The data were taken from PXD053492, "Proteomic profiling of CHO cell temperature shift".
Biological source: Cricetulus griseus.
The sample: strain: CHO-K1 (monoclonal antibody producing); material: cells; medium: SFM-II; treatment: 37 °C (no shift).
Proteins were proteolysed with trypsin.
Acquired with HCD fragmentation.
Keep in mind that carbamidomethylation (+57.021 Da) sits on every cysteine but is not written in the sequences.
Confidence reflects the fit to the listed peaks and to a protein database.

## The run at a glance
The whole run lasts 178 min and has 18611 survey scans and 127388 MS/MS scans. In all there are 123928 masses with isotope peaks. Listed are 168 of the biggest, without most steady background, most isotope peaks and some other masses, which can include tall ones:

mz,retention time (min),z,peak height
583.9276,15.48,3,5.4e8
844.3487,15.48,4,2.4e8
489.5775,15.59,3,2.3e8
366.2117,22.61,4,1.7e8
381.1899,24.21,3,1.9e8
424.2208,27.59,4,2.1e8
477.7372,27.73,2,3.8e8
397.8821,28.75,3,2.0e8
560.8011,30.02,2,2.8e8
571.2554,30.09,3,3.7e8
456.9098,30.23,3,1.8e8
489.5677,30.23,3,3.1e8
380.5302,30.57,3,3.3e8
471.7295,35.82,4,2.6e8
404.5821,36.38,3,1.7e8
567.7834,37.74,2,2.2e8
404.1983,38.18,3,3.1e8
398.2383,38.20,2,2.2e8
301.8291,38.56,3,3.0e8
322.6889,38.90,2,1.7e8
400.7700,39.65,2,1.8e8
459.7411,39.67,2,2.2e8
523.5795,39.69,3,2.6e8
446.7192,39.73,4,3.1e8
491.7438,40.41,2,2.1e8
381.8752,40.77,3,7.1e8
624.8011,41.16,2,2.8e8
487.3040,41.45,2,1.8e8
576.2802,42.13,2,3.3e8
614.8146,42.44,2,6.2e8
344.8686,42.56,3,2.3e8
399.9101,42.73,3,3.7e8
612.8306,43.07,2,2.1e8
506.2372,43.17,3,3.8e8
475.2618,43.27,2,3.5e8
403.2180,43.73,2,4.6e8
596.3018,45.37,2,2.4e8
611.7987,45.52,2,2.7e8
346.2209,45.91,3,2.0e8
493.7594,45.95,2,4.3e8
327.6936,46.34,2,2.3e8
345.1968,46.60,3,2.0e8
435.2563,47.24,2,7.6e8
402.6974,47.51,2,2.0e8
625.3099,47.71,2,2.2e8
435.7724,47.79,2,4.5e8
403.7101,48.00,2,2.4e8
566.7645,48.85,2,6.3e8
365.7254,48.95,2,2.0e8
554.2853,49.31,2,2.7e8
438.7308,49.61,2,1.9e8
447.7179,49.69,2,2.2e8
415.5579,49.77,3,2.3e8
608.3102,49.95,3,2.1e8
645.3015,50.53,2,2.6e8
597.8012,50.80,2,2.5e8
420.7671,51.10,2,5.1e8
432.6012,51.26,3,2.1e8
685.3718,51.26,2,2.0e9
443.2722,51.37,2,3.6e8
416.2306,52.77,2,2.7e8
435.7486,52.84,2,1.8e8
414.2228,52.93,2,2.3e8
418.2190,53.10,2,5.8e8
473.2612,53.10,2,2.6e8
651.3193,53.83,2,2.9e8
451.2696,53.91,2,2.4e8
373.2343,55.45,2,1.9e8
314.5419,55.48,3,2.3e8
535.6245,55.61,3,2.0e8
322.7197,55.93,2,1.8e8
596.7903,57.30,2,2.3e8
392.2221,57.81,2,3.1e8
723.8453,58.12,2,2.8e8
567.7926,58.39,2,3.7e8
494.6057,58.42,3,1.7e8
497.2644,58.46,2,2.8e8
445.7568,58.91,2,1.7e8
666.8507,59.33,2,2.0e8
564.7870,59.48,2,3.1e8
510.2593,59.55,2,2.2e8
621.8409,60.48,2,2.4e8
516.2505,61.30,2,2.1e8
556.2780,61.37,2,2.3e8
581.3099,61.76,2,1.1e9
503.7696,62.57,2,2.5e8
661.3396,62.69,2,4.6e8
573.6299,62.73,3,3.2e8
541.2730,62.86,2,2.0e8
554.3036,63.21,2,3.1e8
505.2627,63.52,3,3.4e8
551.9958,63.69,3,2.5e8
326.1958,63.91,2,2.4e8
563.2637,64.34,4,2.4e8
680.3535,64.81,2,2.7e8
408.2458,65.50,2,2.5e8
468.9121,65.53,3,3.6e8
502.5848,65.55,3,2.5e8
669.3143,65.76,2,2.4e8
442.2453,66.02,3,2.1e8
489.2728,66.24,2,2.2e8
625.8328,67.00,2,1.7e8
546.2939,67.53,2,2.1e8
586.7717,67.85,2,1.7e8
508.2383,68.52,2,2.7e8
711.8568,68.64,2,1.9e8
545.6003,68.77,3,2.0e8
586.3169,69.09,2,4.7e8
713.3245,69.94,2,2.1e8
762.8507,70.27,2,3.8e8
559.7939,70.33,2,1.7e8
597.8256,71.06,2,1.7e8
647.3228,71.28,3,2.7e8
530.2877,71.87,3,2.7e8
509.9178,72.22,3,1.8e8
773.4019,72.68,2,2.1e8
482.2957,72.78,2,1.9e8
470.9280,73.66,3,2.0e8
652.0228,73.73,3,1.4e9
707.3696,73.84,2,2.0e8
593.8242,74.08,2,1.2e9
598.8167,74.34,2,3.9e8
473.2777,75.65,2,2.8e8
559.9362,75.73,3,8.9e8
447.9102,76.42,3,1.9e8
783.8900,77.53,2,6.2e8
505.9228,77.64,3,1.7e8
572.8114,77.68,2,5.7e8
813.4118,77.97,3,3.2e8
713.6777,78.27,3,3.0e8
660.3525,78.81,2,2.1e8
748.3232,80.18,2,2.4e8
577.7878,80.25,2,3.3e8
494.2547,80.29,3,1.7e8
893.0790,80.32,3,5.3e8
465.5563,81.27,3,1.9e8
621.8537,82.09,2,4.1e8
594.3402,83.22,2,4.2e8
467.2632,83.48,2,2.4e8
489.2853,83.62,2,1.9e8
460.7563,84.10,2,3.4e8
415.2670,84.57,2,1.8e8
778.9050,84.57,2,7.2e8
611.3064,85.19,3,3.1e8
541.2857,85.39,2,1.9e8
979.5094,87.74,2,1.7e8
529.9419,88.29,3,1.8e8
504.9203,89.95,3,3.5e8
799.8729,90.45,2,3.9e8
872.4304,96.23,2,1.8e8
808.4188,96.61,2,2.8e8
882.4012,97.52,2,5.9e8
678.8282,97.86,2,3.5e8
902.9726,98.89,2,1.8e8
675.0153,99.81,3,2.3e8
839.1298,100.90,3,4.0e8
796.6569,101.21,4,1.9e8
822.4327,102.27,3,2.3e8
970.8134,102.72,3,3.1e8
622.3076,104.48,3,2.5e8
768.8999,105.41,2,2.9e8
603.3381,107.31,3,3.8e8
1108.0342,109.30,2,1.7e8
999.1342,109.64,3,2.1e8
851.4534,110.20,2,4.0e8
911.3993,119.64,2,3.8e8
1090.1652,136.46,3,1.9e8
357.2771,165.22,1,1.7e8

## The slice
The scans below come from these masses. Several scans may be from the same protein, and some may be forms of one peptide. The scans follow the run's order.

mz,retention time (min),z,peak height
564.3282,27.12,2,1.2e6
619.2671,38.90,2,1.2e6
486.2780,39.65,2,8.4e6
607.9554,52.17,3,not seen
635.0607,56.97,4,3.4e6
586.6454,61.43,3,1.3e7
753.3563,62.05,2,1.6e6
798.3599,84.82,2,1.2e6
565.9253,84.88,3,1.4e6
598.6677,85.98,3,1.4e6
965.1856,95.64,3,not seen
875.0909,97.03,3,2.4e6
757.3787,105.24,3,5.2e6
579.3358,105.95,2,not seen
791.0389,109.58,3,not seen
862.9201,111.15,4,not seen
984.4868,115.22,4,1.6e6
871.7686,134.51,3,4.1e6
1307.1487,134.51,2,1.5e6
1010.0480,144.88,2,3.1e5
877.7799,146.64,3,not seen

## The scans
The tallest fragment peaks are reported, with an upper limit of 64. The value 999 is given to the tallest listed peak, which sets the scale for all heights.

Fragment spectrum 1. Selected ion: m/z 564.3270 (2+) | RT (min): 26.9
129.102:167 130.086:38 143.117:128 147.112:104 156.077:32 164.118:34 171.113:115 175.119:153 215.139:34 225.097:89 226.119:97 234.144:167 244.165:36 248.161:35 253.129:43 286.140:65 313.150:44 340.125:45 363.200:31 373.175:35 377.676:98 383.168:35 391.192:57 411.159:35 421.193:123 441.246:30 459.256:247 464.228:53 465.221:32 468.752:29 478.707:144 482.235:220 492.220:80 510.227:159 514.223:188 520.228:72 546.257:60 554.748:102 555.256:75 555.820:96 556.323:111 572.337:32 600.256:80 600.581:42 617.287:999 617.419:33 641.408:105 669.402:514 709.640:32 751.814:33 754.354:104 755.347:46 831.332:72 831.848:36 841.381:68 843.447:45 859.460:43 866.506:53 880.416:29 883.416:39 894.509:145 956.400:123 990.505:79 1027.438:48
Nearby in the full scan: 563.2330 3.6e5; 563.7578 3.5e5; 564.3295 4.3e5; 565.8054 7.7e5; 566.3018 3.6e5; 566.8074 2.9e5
Candidates:
#1 RQSALLPQSK - 90%
What each peak is:
  129.10 y1-18
  130.09 y1-17
  147.11 y1
  234.14 y2
  313.15 internal PQS
  441.25 y4-18
  459.26 y4
  555.82 p-17^2
  556.32 b5
  572.34 y5
  641.41 a6
  669.40 b6
  894.51 b8

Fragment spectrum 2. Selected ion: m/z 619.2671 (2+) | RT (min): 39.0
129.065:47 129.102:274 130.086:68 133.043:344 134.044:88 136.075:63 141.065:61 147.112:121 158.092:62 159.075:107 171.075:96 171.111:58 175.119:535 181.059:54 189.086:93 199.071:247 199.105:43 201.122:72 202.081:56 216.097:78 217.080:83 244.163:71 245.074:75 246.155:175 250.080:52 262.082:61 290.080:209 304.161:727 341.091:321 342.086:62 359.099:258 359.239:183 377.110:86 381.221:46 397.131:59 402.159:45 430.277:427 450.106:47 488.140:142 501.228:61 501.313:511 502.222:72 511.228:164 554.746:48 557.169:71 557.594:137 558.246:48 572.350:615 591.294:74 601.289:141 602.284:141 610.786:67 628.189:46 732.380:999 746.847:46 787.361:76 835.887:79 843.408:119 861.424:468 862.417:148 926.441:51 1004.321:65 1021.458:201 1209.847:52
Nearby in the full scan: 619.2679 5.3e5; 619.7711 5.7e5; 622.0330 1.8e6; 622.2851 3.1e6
Candidates:
#1 ESCECAAALAR - 99%
What each peak is:
  133.04 immonium C(cam)
  134.04 immonium C(cam) isotope
  158.09 y1-17
  175.12 y1
  189.09 a2
  199.07 b2-18
  217.08 b2
  246.16 y2
  290.08 internal CE
  359.10 b3-18
  359.24 y3
  377.11 b3
  430.28 y4
  488.14 b4-18
  501.31 y5
  502.22 y9-18^2
  511.23 y9^2
  554.75 y10^2
  572.35 y6
  732.38 y7
  843.41 y8-18
  861.42 y8
  1021.46 y9

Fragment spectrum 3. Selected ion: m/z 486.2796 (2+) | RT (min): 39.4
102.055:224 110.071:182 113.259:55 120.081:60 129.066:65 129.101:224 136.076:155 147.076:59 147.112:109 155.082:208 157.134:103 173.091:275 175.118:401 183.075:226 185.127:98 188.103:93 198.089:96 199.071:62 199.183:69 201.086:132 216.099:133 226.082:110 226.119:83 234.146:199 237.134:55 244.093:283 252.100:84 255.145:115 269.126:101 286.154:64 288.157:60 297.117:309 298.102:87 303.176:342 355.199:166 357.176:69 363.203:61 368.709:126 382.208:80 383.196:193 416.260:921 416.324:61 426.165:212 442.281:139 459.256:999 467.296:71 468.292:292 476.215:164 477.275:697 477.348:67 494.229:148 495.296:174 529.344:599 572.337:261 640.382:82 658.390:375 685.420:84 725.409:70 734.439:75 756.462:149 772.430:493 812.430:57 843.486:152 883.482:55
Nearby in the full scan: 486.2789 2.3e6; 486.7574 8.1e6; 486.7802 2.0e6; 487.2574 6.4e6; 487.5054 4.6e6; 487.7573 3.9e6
Compared with scan 1, this peptide measures about 156.09 Da lighter. Shared peaks include that scan's y1, y2, y4 and y5.
Candidates:
#1 QSALLPQSK - 99%
What each peak is:
  129.10 y1-18
  147.11 y1
  188.10 a2
  198.09 b2-18
  199.07 b2-17
  216.10 b2
  234.15 y2
  269.13 b3-18
  382.21 b4-18
  383.20 b4-17
  459.26 y4
  477.28 p-18^2
  495.30 b5-18
  572.34 y5
  685.42 y6
  756.46 y7
  843.49 y8

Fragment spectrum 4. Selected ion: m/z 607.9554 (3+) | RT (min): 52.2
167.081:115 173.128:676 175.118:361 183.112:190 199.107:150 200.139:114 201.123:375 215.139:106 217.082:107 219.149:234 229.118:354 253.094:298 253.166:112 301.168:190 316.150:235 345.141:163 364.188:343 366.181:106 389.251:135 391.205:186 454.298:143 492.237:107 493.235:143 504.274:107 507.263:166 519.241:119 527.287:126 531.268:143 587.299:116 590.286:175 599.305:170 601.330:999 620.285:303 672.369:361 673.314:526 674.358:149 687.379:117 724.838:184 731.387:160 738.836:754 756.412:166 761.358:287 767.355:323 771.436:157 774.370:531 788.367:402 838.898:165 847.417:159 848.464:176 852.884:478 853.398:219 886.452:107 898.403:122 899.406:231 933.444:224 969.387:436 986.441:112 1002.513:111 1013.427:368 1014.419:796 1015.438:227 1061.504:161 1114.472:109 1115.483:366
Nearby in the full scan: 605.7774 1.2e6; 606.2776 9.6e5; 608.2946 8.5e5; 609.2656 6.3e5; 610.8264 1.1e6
Candidates:
#1 LRQEFGSDQCPDLTR - 99%
What each peak is:
  175.12 y1
  253.17 b2-17
  301.17 y5^2
  389.25 y3
  504.27 y4
  527.29 b4
  601.33 y5
  674.36 b5
  731.39 b6
  761.36 y6
  933.44 b8
  986.44 y8-18
  1061.50 b9

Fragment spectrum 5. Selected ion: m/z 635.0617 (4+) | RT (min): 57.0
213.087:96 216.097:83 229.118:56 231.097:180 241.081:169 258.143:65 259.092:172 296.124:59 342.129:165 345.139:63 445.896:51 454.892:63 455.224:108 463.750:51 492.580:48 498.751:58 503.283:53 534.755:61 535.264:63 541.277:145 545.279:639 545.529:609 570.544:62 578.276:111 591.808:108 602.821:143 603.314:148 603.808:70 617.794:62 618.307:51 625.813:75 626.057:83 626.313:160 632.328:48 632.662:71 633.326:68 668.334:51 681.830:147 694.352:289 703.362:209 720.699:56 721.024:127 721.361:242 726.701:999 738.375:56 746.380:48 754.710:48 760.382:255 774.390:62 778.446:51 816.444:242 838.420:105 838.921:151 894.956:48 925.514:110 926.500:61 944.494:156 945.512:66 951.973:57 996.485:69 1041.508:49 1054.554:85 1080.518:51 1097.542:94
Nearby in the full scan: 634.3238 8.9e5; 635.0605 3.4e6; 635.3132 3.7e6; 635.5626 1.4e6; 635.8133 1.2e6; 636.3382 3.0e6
Candidates:
#1 EETPGQRPMVTETHQLAELNEK - 99%
What each peak is:
  231.10 a2
  241.08 b2-18
  258.14 y2-18
  259.09 b2
  342.13 b3-18
  463.75 y8-18^2
  503.28 y4
  541.28 y9^2
  545.28 y19^4
  545.53 y19^4 isotope
  570.54 y20^4
  591.81 y10^2
  632.33 y5
  632.66 y16^3
  694.35 y18^3
  703.36 y6
  726.70 y19^3
  760.38 y20^3
  816.44 y7
  926.50 y8-18
  944.49 y8
Likely interfering peptide: TNEFLENFKK (2+), giving b2 216.10, b3 345.14, y6 778.45, y7 925.51, y8 1054.55

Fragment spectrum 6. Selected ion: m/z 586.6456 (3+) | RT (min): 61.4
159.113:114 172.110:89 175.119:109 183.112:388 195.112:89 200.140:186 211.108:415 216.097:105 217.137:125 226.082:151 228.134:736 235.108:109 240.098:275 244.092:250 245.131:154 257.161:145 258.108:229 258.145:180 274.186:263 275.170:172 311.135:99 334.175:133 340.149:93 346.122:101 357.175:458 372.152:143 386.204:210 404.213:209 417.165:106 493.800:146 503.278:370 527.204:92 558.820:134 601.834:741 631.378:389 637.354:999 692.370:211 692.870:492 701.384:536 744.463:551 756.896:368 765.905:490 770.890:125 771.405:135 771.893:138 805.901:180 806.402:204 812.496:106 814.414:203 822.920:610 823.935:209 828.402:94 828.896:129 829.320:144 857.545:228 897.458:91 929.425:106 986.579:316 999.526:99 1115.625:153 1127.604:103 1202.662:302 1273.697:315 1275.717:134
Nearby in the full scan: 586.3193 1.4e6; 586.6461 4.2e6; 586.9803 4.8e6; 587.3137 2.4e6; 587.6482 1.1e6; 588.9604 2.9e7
Candidates:
#1 LNEQASEEILKVEQK - 99%
What each peak is:
  200.14 a2
  211.11 b2-17
  216.10 internal NE-28
  226.08 internal NE-18
  228.13 b2
  240.10 internal EQ-18
  244.09 internal NE
  257.16 y2-18
  258.11 internal EQ
  258.15 y2-17
  275.17 y2
  340.15 b3-17
  346.12 internal SEE
  357.18 b3
  372.15 internal NEQ
  386.20 y3-18
  404.21 y3
  493.80 y8^2
  503.28 y4
  601.83 y10^2
  631.38 y5
  637.35 y11^2
  692.37 y12-18^2
  692.87 y12-17^2
  701.38 y12^2
  744.46 y6
  756.90 y13-18^2
  765.91 y13^2
  806.40 b14^2
  814.41 y14-17^2
  822.92 y14^2
  857.55 y7
  986.58 y8
  1115.63 y9
  1202.66 y10
  1273.70 y11

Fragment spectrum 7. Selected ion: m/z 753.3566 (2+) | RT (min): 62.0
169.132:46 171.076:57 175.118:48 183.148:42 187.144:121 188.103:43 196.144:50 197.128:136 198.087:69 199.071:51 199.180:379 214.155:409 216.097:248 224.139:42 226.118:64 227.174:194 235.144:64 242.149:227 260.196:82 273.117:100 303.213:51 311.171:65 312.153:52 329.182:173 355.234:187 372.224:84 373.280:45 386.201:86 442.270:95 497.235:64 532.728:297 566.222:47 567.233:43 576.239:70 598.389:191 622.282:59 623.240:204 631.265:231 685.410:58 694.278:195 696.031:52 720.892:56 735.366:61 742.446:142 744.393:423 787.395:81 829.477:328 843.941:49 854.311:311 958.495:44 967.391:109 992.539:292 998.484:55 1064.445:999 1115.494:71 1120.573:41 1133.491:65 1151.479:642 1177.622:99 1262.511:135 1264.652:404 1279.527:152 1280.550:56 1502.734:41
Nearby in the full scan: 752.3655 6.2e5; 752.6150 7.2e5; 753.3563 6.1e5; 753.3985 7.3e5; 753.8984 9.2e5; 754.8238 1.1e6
Candidates:
#1 LLQSPLCAGCGSDK - 99%
What each peak is:
  188.10 internal QS-28
  198.09 internal QS-18
  199.18 a2
  214.16 internal LQ-28
  216.10 internal QS
  227.17 b2
  242.15 internal LQ
  311.17 internal LQS-18
  329.18 internal LQS
  355.23 b3
  442.27 b4
  532.73 y10^2
  566.22 y5
  567.23 y11-18^2
  576.24 y11^2
  623.24 y6
  631.27 y12-18^2
  694.28 y7
  854.31 y8
  967.39 y9
  1064.45 y10
  1151.48 y11
  1262.51 y12-17
  1279.53 y12

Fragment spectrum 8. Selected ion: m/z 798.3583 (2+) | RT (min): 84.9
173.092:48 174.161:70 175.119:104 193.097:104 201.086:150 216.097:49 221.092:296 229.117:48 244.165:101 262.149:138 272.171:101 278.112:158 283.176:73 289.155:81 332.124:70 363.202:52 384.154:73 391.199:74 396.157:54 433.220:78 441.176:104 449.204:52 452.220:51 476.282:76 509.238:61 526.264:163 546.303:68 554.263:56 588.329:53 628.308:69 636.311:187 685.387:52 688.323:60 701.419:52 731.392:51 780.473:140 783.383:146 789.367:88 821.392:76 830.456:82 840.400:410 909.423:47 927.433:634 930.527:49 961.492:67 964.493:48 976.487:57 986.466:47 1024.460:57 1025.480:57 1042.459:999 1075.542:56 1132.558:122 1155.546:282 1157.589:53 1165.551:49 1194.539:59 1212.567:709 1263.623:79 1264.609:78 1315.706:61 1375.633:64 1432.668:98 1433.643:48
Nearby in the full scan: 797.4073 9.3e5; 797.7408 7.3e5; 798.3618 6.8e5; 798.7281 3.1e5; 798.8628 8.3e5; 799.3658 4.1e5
Candidates:
#1 YGYGLDSGFCTISR - 99%
What each peak is:
  175.12 y1
  193.10 a2
  221.09 b2
  229.12 internal LD
  262.15 y2
  278.11 internal GYG
  384.15 b3
  391.20 internal GYGL
  441.18 b4
  449.20 internal YGLD
  476.28 y4
  526.26 a5
  554.26 b5
  636.31 y5
  688.32 y12^2
  783.38 y6
  789.37 p-18^2
  840.40 y7
  909.42 y8-18
  927.43 y8
  1024.46 y9-18
  1042.46 y9
  1155.55 y10
  1194.54 y11-18
  1212.57 y11
  1375.63 y12
  1432.67 y13

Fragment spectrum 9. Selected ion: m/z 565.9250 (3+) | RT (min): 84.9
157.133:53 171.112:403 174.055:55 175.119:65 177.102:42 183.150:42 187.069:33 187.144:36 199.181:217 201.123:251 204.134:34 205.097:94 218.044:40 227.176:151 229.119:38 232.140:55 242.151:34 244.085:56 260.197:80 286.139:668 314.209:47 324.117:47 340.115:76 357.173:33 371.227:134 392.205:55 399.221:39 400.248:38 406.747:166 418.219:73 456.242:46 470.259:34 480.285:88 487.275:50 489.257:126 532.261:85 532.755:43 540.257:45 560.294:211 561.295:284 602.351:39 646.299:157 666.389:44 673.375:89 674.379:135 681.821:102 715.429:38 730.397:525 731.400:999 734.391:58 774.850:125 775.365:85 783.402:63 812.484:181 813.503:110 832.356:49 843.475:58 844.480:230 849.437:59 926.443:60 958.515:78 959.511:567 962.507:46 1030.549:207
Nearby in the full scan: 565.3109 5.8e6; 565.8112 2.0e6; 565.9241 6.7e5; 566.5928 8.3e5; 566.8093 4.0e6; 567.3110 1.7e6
Candidates:
#1 FGEAPMHFCEVMLK - 90%
What each peak is:
  177.10 a2
  205.10 b2
  260.20 y2
  532.26 y8^2
  646.30 y10^2
  681.82 y11^2
  774.85 y13^2
  926.44 y7
Likely interfering peptide: VADIGLAAWGR (2+), giving b2 171.11, y1 175.12, y2 232.14, b3 286.14, b4 399.22, y3 418.22, b5 456.24, y4 489.26, y5 560.29, y6 673.38, y7 730.40, y9 958.52

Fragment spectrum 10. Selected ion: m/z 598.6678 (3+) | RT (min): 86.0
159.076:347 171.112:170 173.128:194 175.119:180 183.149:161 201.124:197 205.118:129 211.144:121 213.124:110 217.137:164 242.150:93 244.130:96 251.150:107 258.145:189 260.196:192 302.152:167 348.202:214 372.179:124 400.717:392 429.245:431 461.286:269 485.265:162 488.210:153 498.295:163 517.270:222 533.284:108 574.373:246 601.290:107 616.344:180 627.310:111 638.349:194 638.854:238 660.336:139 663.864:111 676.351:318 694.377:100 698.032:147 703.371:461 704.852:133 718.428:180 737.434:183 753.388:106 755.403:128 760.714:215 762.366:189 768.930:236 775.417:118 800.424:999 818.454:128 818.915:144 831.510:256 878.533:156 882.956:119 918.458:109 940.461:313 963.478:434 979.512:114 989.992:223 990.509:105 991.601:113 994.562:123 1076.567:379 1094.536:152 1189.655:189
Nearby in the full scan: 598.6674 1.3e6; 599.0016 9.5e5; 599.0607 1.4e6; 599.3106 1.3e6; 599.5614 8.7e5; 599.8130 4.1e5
Candidates:
#1 SAVPLHLIYPSVENVR - 99%
What each peak is:
  159.08 b2
  175.12 y1
  258.15 b3
  348.20 internal PLH
  400.72 y7^2
  461.29 internal PLHL
  517.27 y4
  574.37 internal PLHLI
  616.34 y5
  663.86 y11^2
  703.37 y6
  718.43 b7
  737.43 internal PLHLIY
  768.93 y13^2
  800.42 y7
  818.45 y14^2
  831.51 b8
  963.48 y8
  994.56 b9
  1076.57 y9
  1189.66 y10
Likely interfering peptide: LGMIVDKIDADKDGFVTEGELK (4+), giving b2 171.11, y2 260.20, b3 302.15, y6 676.35, y7 775.42, y9 979.51, y10 1094.54

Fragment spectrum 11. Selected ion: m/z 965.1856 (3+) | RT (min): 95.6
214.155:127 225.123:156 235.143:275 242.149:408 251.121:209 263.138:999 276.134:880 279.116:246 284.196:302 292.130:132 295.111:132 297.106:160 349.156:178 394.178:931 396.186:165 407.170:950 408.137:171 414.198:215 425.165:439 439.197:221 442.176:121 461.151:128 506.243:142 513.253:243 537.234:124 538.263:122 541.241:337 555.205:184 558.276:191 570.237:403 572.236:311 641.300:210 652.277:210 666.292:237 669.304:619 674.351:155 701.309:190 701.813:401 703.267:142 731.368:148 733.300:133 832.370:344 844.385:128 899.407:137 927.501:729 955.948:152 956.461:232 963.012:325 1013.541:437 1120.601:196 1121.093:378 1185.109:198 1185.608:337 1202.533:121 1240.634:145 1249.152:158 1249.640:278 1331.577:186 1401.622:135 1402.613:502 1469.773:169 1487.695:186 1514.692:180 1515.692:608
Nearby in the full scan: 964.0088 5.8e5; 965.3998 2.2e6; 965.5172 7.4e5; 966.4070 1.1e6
Candidates:
#1 LGLIQEDVTAPSSLPIQDRPESSTVLK - 90%
What each peak is:
  284.20 b3
  927.50 y17^2
  963.01 y18^2
  1013.54 y19^2
  1120.60 y21^2
  1185.11 y22^2
  1185.61 y22^2 isotope
  1240.63 y23-17^2
  1249.15 y23^2
  1469.77 y13

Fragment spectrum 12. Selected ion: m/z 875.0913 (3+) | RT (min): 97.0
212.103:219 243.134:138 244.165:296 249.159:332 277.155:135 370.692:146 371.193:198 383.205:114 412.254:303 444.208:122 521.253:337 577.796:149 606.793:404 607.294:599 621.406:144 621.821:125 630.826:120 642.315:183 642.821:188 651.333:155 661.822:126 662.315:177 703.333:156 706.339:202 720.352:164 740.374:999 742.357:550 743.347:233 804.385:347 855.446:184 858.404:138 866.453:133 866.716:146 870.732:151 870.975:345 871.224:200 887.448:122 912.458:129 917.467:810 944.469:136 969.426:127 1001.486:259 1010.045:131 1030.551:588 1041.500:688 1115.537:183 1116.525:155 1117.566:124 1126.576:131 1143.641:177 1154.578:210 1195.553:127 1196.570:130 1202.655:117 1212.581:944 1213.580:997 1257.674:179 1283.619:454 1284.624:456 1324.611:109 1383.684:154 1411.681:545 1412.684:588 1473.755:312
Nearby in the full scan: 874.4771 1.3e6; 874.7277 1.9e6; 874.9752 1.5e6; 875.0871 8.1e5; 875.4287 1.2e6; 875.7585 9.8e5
Candidates:
#1 PREPFDLGELEQPNGGFPCAPAPK - 99%
What each peak is:
  212.10 internal PN
  243.13 internal EL
  244.17 y2
  370.69 y7^2
  371.19 internal LEQ
  383.21 b3
  412.25 y4
  521.25 b9^2
  577.80 b10^2
  606.79 y12^2
  607.29 y12^2 isotope
  642.32 b11^2
  642.82 b11^2 isotope
  662.32 y13-17^2
  706.34 b12^2
  740.37 y7
  742.36 b6
  855.45 b7
  887.45 y8
  912.46 b8
  944.47 y9
  1001.49 y10
  1041.50 b9
  1115.54 y11
  1154.58 b10
  1195.55 y12-17
  1212.58 y12
  1213.58 y12 isotope
  1283.62 b11
  1284.62 b11 isotope
  1383.68 a12
  1411.68 b12
  1412.68 b12 isotope

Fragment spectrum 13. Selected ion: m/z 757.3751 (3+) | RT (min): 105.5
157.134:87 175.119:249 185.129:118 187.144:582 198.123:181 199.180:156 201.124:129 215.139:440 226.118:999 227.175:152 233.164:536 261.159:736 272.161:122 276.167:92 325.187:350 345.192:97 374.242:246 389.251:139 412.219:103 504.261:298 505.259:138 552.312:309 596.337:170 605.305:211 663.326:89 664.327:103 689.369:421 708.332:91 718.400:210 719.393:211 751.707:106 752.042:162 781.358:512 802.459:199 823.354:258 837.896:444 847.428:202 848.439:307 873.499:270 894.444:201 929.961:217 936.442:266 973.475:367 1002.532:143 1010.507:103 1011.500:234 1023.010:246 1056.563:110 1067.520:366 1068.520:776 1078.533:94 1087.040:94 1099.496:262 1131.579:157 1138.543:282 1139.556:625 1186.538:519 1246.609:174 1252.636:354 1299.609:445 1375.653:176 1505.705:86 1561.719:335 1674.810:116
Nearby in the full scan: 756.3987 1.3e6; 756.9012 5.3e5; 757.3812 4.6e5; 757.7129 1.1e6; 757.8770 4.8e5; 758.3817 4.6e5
Candidates:
#1 PQVSALLGEEDEEALHYLTR - 99%
What each peak is:
  157.13 internal AL-28
  175.12 y1
  185.13 internal AL
  187.14 internal LT-28
  198.12 a2
  199.18 internal LL-28
  215.14 internal LT
  226.12 b2
  227.18 internal LL
  272.16 internal SAL
  276.17 y2
  325.19 b3
  345.19 y5^2
  389.25 y3
  412.22 b4
  552.31 y4
  596.34 b6
  689.37 y5
  751.71 p-17^3
  752.04 p-17^3 isotope
  781.36 y13^2
  802.46 y6
  837.90 y14^2
  873.50 y7
  894.44 y15^2
  929.96 y16^2
  973.48 y17^2
  1002.53 y8
  1023.01 y18^2
  1078.53 y19-17^2
  1087.04 y19^2
  1131.58 y9
  1139.56 b11
  1246.61 y10
  1375.65 y11
  1561.72 y13
  1674.81 y14

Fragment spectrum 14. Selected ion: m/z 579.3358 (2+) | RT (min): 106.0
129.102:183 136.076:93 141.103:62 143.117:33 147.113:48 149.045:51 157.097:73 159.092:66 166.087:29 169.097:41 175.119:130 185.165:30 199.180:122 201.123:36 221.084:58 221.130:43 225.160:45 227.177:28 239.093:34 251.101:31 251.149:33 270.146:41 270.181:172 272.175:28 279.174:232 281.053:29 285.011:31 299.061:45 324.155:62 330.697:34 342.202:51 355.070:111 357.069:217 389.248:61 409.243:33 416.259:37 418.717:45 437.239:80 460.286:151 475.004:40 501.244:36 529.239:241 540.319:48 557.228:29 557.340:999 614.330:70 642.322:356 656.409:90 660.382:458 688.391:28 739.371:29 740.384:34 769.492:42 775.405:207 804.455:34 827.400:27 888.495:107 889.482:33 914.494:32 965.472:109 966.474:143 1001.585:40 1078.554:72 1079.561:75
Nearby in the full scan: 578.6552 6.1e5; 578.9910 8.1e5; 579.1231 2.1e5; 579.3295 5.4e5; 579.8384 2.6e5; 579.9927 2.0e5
Candidates:
#1 GVLLDPFAAVR - 99%
What each peak is:
  129.10 a2
  157.10 b2
  175.12 y1
  270.18 b3
  330.70 y6^2
  342.20 internal LLD
  416.26 y4
  660.38 y6
  775.41 y7
  888.50 y8
  1001.59 y9
Likely interfering peptide: DYLHLPPEIVPATLR (3+), giving y3 389.25, y4 460.29, b4 529.24, y5 557.34, b5 642.32, y6 656.41, y7 769.49, b8 965.47, b9 1078.55

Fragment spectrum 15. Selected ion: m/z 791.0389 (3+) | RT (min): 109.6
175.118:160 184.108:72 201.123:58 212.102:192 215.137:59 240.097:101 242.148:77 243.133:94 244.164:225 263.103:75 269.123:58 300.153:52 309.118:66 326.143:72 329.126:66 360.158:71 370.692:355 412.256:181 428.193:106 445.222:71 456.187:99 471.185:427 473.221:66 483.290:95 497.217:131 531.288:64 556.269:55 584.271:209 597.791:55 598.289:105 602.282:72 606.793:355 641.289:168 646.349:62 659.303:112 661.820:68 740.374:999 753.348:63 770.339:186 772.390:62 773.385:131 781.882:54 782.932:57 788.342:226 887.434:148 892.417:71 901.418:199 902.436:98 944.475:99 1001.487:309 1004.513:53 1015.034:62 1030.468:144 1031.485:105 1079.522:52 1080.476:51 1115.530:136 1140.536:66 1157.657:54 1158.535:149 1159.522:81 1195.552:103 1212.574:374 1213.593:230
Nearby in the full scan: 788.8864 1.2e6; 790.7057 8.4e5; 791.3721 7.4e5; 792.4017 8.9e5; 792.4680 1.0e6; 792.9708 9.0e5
Candidates:
#1 EPFDLGELEQPNGGFPCAPAPK via the M+1 peak - 99%
What each peak is:
  184.11 internal PN-28
  212.10 internal PN
  215.14 internal EL-28
  242.15 y5^2
  243.13 internal EL
  244.16 y2
  263.10 internal FD
  269.12 internal PNG
  300.15 internal LGE
  326.14 internal PNGG
  329.13 internal PCA
  370.69 y7^2
  412.26 y4
  471.19 b4-18
  483.29 y5
  497.22 internal PCAPA
  584.27 b5-18
  598.29 y12-17^2
  602.28 b5
  606.79 y12^2
  641.29 b6-18
  659.30 b6
  740.37 y7
  770.34 b7-18
  788.34 b7
  887.43 y8
  901.42 b8
  944.48 y9
  1001.49 y10
  1030.47 b9
  1115.53 y11
  1140.54 b10-18
  1158.54 b10
  1195.55 y12-17
  1212.57 y12

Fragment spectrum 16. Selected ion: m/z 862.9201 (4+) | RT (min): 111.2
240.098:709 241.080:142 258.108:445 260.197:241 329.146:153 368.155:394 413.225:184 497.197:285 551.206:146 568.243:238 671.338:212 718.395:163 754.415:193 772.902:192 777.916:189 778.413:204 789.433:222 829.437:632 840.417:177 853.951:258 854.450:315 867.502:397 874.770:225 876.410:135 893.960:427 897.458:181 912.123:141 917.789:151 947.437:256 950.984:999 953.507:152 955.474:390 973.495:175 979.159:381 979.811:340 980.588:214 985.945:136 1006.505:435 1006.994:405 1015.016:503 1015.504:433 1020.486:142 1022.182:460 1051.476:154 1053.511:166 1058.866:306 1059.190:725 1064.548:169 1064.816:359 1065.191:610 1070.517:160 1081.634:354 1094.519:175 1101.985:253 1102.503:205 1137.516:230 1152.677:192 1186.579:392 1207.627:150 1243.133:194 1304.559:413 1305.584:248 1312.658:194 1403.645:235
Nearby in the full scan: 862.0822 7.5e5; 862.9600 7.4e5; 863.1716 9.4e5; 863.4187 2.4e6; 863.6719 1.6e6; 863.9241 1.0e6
Candidates:
#1 EQQEAIEHIDEVQNEINRLNEQASEEILK - 60%
What each peak is:
  240.10 b2-18
  241.08 b2-17
  258.11 b2
  260.20 y2
  329.15 internal QEA
  368.16 b3-18
  497.20 b4-18
  568.24 b5-18
  718.40 y6
  789.43 y7
  1304.56 b11-18
  1403.65 b12-18
Likely interfering peptide: GIGTDEATIIDIITHR (2+), giving y3 413.23, y6 754.42, y7 867.50, y8 980.59, y9 1081.63, y10 1152.68

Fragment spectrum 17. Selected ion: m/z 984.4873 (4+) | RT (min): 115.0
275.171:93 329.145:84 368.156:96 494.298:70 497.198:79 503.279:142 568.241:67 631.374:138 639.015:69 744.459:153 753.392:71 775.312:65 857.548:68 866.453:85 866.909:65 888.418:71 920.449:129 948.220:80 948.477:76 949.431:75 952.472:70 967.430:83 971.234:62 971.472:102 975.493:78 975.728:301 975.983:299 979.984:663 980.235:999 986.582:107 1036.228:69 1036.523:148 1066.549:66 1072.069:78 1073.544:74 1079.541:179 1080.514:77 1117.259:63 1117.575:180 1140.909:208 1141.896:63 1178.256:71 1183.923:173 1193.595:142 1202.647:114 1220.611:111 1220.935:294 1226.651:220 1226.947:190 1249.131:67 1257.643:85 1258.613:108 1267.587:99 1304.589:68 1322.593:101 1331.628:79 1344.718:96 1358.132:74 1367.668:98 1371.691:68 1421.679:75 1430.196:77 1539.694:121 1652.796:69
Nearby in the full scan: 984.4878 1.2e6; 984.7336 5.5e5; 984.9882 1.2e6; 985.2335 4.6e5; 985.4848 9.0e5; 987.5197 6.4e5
Compared with scan 6, the neutral mass is about 2177.01 Da heavier. The peaks in common include that scan's y2, y4, y5, y6, y7, y8 and y10.
Candidates:
#1 EQQEAIEHIDEVQNEIDRLN[Deamidated]EQASEEILKVEQK - 75%
#2 EQQEAIEHIDEVQN[Deamidated]EIDRLNEQASEEILKVEQK - 10%
#3 EQQEAIEHIDEVQNEIDRLNEQ[Deamidated]ASEEILKVEQK - 5%
What each peak is for the first candidate:
  275.17 y2
  329.15 internal QEA
  368.16 b3-18
  497.20 b4-18
  503.28 y4
  568.24 b5-18
  631.37 y5
  639.02 y16^3
  744.46 y6
  857.55 y7
  979.98 p-18^4
  980.24 p-17^4
  986.58 y8
  1036.52 y26^3
  1072.07 y18^2
  1079.54 y27^3
  1080.51 b18-17^2
  1140.91 y29^3
  1183.92 y30^3
  1193.60 y20^2
  1202.65 y10
  1220.94 b31^3
  1249.13 y21-17^2
  1257.64 y21^2
  1267.59 b21^2
  1304.59 b11-18
  1322.59 b11
  1331.63 b22^2
  1358.13 b23-18^2
  1371.69 y23^2
  1421.68 b12
  1539.69 b26^2
  1652.80 b28^2

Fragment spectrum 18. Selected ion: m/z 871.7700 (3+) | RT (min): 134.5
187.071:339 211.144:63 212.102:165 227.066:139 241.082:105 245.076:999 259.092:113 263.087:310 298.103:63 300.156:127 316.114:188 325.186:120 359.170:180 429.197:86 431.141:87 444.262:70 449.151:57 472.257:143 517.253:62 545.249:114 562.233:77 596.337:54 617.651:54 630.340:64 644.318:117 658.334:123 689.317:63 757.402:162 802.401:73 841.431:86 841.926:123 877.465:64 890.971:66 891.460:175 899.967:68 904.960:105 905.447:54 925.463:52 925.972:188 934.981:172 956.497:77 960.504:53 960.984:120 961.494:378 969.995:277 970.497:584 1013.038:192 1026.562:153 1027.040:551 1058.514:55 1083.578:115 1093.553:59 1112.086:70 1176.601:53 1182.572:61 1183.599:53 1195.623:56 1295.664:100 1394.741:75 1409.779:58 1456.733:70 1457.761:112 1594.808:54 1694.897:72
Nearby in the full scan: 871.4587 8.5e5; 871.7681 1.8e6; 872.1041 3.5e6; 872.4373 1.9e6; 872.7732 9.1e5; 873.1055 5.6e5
Candidates:
#1 IPNFWVTTFVNHPQVSALLGEED - 99%
What each peak is:
  211.14 b2
  245.08 y2-18
  263.09 y2
  298.10 internal GEE-18
  300.16 internal LGE
  316.11 internal GEE
  325.19 b3
  359.17 internal PNF
  429.20 internal LGEE
  431.14 y4-18
  444.26 a4
  449.15 y4
  472.26 b4
  545.25 internal PNFW
  562.23 y5
  596.34 internal PQVSAL
  630.34 a5
  644.32 internal PNFWV
  658.33 b5
  757.40 b6
  841.43 b14^2
  841.93 b14^2 isotope
  925.46 b16-18^2
  925.97 b16-17^2
  960.98 b17-18^2
  970.00 b17^2
  970.50 b17^2 isotope
  1456.73 b12

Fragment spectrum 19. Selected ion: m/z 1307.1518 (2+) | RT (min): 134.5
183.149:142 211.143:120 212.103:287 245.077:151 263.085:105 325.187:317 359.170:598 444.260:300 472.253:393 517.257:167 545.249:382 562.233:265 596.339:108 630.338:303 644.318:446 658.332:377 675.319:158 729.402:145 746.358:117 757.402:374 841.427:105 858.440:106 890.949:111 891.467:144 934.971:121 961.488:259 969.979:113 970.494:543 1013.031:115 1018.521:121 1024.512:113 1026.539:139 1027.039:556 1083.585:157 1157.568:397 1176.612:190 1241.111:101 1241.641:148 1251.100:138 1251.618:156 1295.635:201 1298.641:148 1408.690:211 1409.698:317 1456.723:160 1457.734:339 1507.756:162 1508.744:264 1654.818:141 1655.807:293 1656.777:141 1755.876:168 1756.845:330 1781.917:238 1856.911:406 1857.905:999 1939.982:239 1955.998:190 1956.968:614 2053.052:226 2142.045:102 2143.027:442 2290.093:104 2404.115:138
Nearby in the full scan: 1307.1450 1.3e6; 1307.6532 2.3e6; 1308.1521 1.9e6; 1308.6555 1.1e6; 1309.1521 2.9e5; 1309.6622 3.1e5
The same neutral mass as scan 18, at another charge and at about the same time. Recurring here: that scan's b4, b5, b6, b12, b14^2, b17^2, y2 and y5.
Candidates:
#1 IPNFWVTTFVNHPQVSALLGEED - 99%
What each peak is:
  183.15 a2
  211.14 b2
  245.08 y2-18
  263.09 y2
  325.19 b3
  359.17 internal PNF
  444.26 a4
  472.25 b4
  545.25 internal PNFW
  562.23 y5
  596.34 internal PQVSAL
  630.34 a5
  644.32 internal PNFWV
  658.33 b5
  675.32 y6
  746.36 y7
  757.40 b6
  841.43 b14^2
  858.44 b7
  890.95 b15^2
  961.49 b17-17^2
  969.98 b17^2
  1026.54 b18^2
  1157.57 y11
  1298.64 p-17^2
  1408.69 y13
  1409.70 y13 isotope
  1456.72 b12
  1507.76 y14
  1654.82 y15
  1755.88 y16
  1856.91 y17
  1956.00 y18
  2142.05 y19

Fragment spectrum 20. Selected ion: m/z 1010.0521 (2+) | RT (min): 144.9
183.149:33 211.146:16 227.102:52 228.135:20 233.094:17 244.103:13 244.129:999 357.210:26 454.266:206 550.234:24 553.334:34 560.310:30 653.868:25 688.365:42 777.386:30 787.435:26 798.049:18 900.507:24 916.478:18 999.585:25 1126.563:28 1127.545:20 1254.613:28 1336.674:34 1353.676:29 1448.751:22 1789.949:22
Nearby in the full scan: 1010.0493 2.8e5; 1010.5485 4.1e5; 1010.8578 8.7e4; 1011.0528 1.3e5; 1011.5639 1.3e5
Candidates:
#1 QSGFFPLSYVQVLVPLPQ - 90%
What each peak is:
  227.10 y2-17
  228.14 internal VQ
  244.13 y2
  357.21 y3
  454.27 y4
  550.23 b5-17
  553.33 y5
  560.31 internal PLSYV
  688.37 internal PLSYVQ
  777.39 b7
  1126.56 b10
  1254.61 b11
  1336.67 b12-17
  1353.68 b12
  1448.75 b13-18

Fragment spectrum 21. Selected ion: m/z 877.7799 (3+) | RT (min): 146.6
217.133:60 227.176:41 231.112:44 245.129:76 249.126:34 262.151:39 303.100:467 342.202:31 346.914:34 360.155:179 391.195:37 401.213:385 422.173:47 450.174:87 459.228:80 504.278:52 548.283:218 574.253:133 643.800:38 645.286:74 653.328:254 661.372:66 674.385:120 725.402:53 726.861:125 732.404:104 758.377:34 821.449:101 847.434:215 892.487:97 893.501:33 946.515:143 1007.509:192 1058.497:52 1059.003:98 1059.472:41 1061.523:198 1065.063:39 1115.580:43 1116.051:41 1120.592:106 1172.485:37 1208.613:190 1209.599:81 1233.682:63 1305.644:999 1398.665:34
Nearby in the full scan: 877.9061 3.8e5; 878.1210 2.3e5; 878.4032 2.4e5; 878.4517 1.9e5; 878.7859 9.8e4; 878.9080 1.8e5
Candidates:
#1 ENSVDEPQCLLLLLDAFGLLESR - 90%
What each peak is:
  262.15 y2
  391.20 y3
  504.28 y4
  674.39 y6
  821.45 y7
  892.49 y8
  1007.51 y9
  1120.59 y10
  1172.49 b10
  1233.68 y11
  1398.67 b12

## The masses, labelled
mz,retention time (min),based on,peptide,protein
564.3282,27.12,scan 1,RQSALLPQSK,Set
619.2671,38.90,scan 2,ESCECAAALAR,SUN domain-containing protein 1 isoform 1 (A0A061I791)
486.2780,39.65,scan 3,QSALLPQSK,Set
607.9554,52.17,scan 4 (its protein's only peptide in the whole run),LRQEFGSDQCPDLTR,Arhgap31 (rests on one peptide)
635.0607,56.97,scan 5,EETPGQRPMVTETHQLAELNEK,Serine/arginine repetitive matrix protein 2 (G3IFB0)
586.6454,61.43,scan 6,LNEQASEEILKVEQK,Set
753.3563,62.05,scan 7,LLQSPLCAGCGSDK,Anapc2
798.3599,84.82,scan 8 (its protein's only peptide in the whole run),YGYGLDSGFCTISR,Cdc42ep1 (rests on one peptide)
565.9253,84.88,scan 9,FGEAPMHFCEVMLK,Anapc2
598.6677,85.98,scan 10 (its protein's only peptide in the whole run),SAVPLHLIYPSVENVR,Tdp1 (rests on one peptide)
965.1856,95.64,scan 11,LGLIQEDVTAPSSLPIQDRPESSTVLK,Serine/arginine repetitive matrix protein 2 (G3IFB0)
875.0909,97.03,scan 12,PREPFDLGELEQPNGGFPCAPAPK,Sh3gl1
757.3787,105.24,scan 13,PQVSALLGEEDEEALHYLTR,Set
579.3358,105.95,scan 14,GVLLDPFAAVR,SUN domain-containing protein 1 isoform 1 (A0A061I791)
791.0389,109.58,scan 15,EPFDLGELEQPNGGFPCAPAPK via the M+1 peak,Sh3gl1
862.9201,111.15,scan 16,EQQEAIEHIDEVQNEINRLNEQASEEILK (uncertain),"a variant or close relative of Set, if the peptide is right"
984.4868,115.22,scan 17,EQQEAIEHIDEVQNEIDRLN[Deamidated]EQASEEILKVEQK (site uncertain),Set
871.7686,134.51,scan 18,IPNFWVTTFVNHPQVSALLGEED,Set
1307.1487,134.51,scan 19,IPNFWVTTFVNHPQVSALLGEED,Set
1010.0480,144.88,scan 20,QSGFFPLSYVQVLVPLPQ,Sh3gl1
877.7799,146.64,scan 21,ENSVDEPQCLLLLLDAFGLLESR,Anapc2

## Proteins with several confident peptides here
- Scans 1, 3, 6, 13, 17, 18 and 19: 6 peptides of Protein SET (Set, A0A3L7HDL6). These scans cover residues 5-14, 39-71 and 90-121 of its 289 residues. Scan 16 may belong here too.
- Scans 2 and 14: 2 peptides of SUN domain-containing protein 1 isoform 1 (H671_4g13330, A0A061I791). These scans cover residues 42-52 and 54-64 of its 1679 residues.
- Scans 5 and 11: 2 peptides of Serine/arginine repetitive matrix protein 2 (I79_022432, G3IFB0). These scans cover residues 109-130 and 1173-1199 of its 2791 residues.
- Scans 7, 9 and 21: 3 peptides of Anaphase-promoting complex subunit 2 (Anapc2, A0A9J7G9Y7). These scans cover residues 117-139, 233-246 and 567-580 of its 840 residues.
- Scans 12, 15 and 20: 3 peptides of Endophilin-A2 (Sh3gl1, A0A061I2T1). These scans cover residues 259-282 and 351-368 of its 368 residues.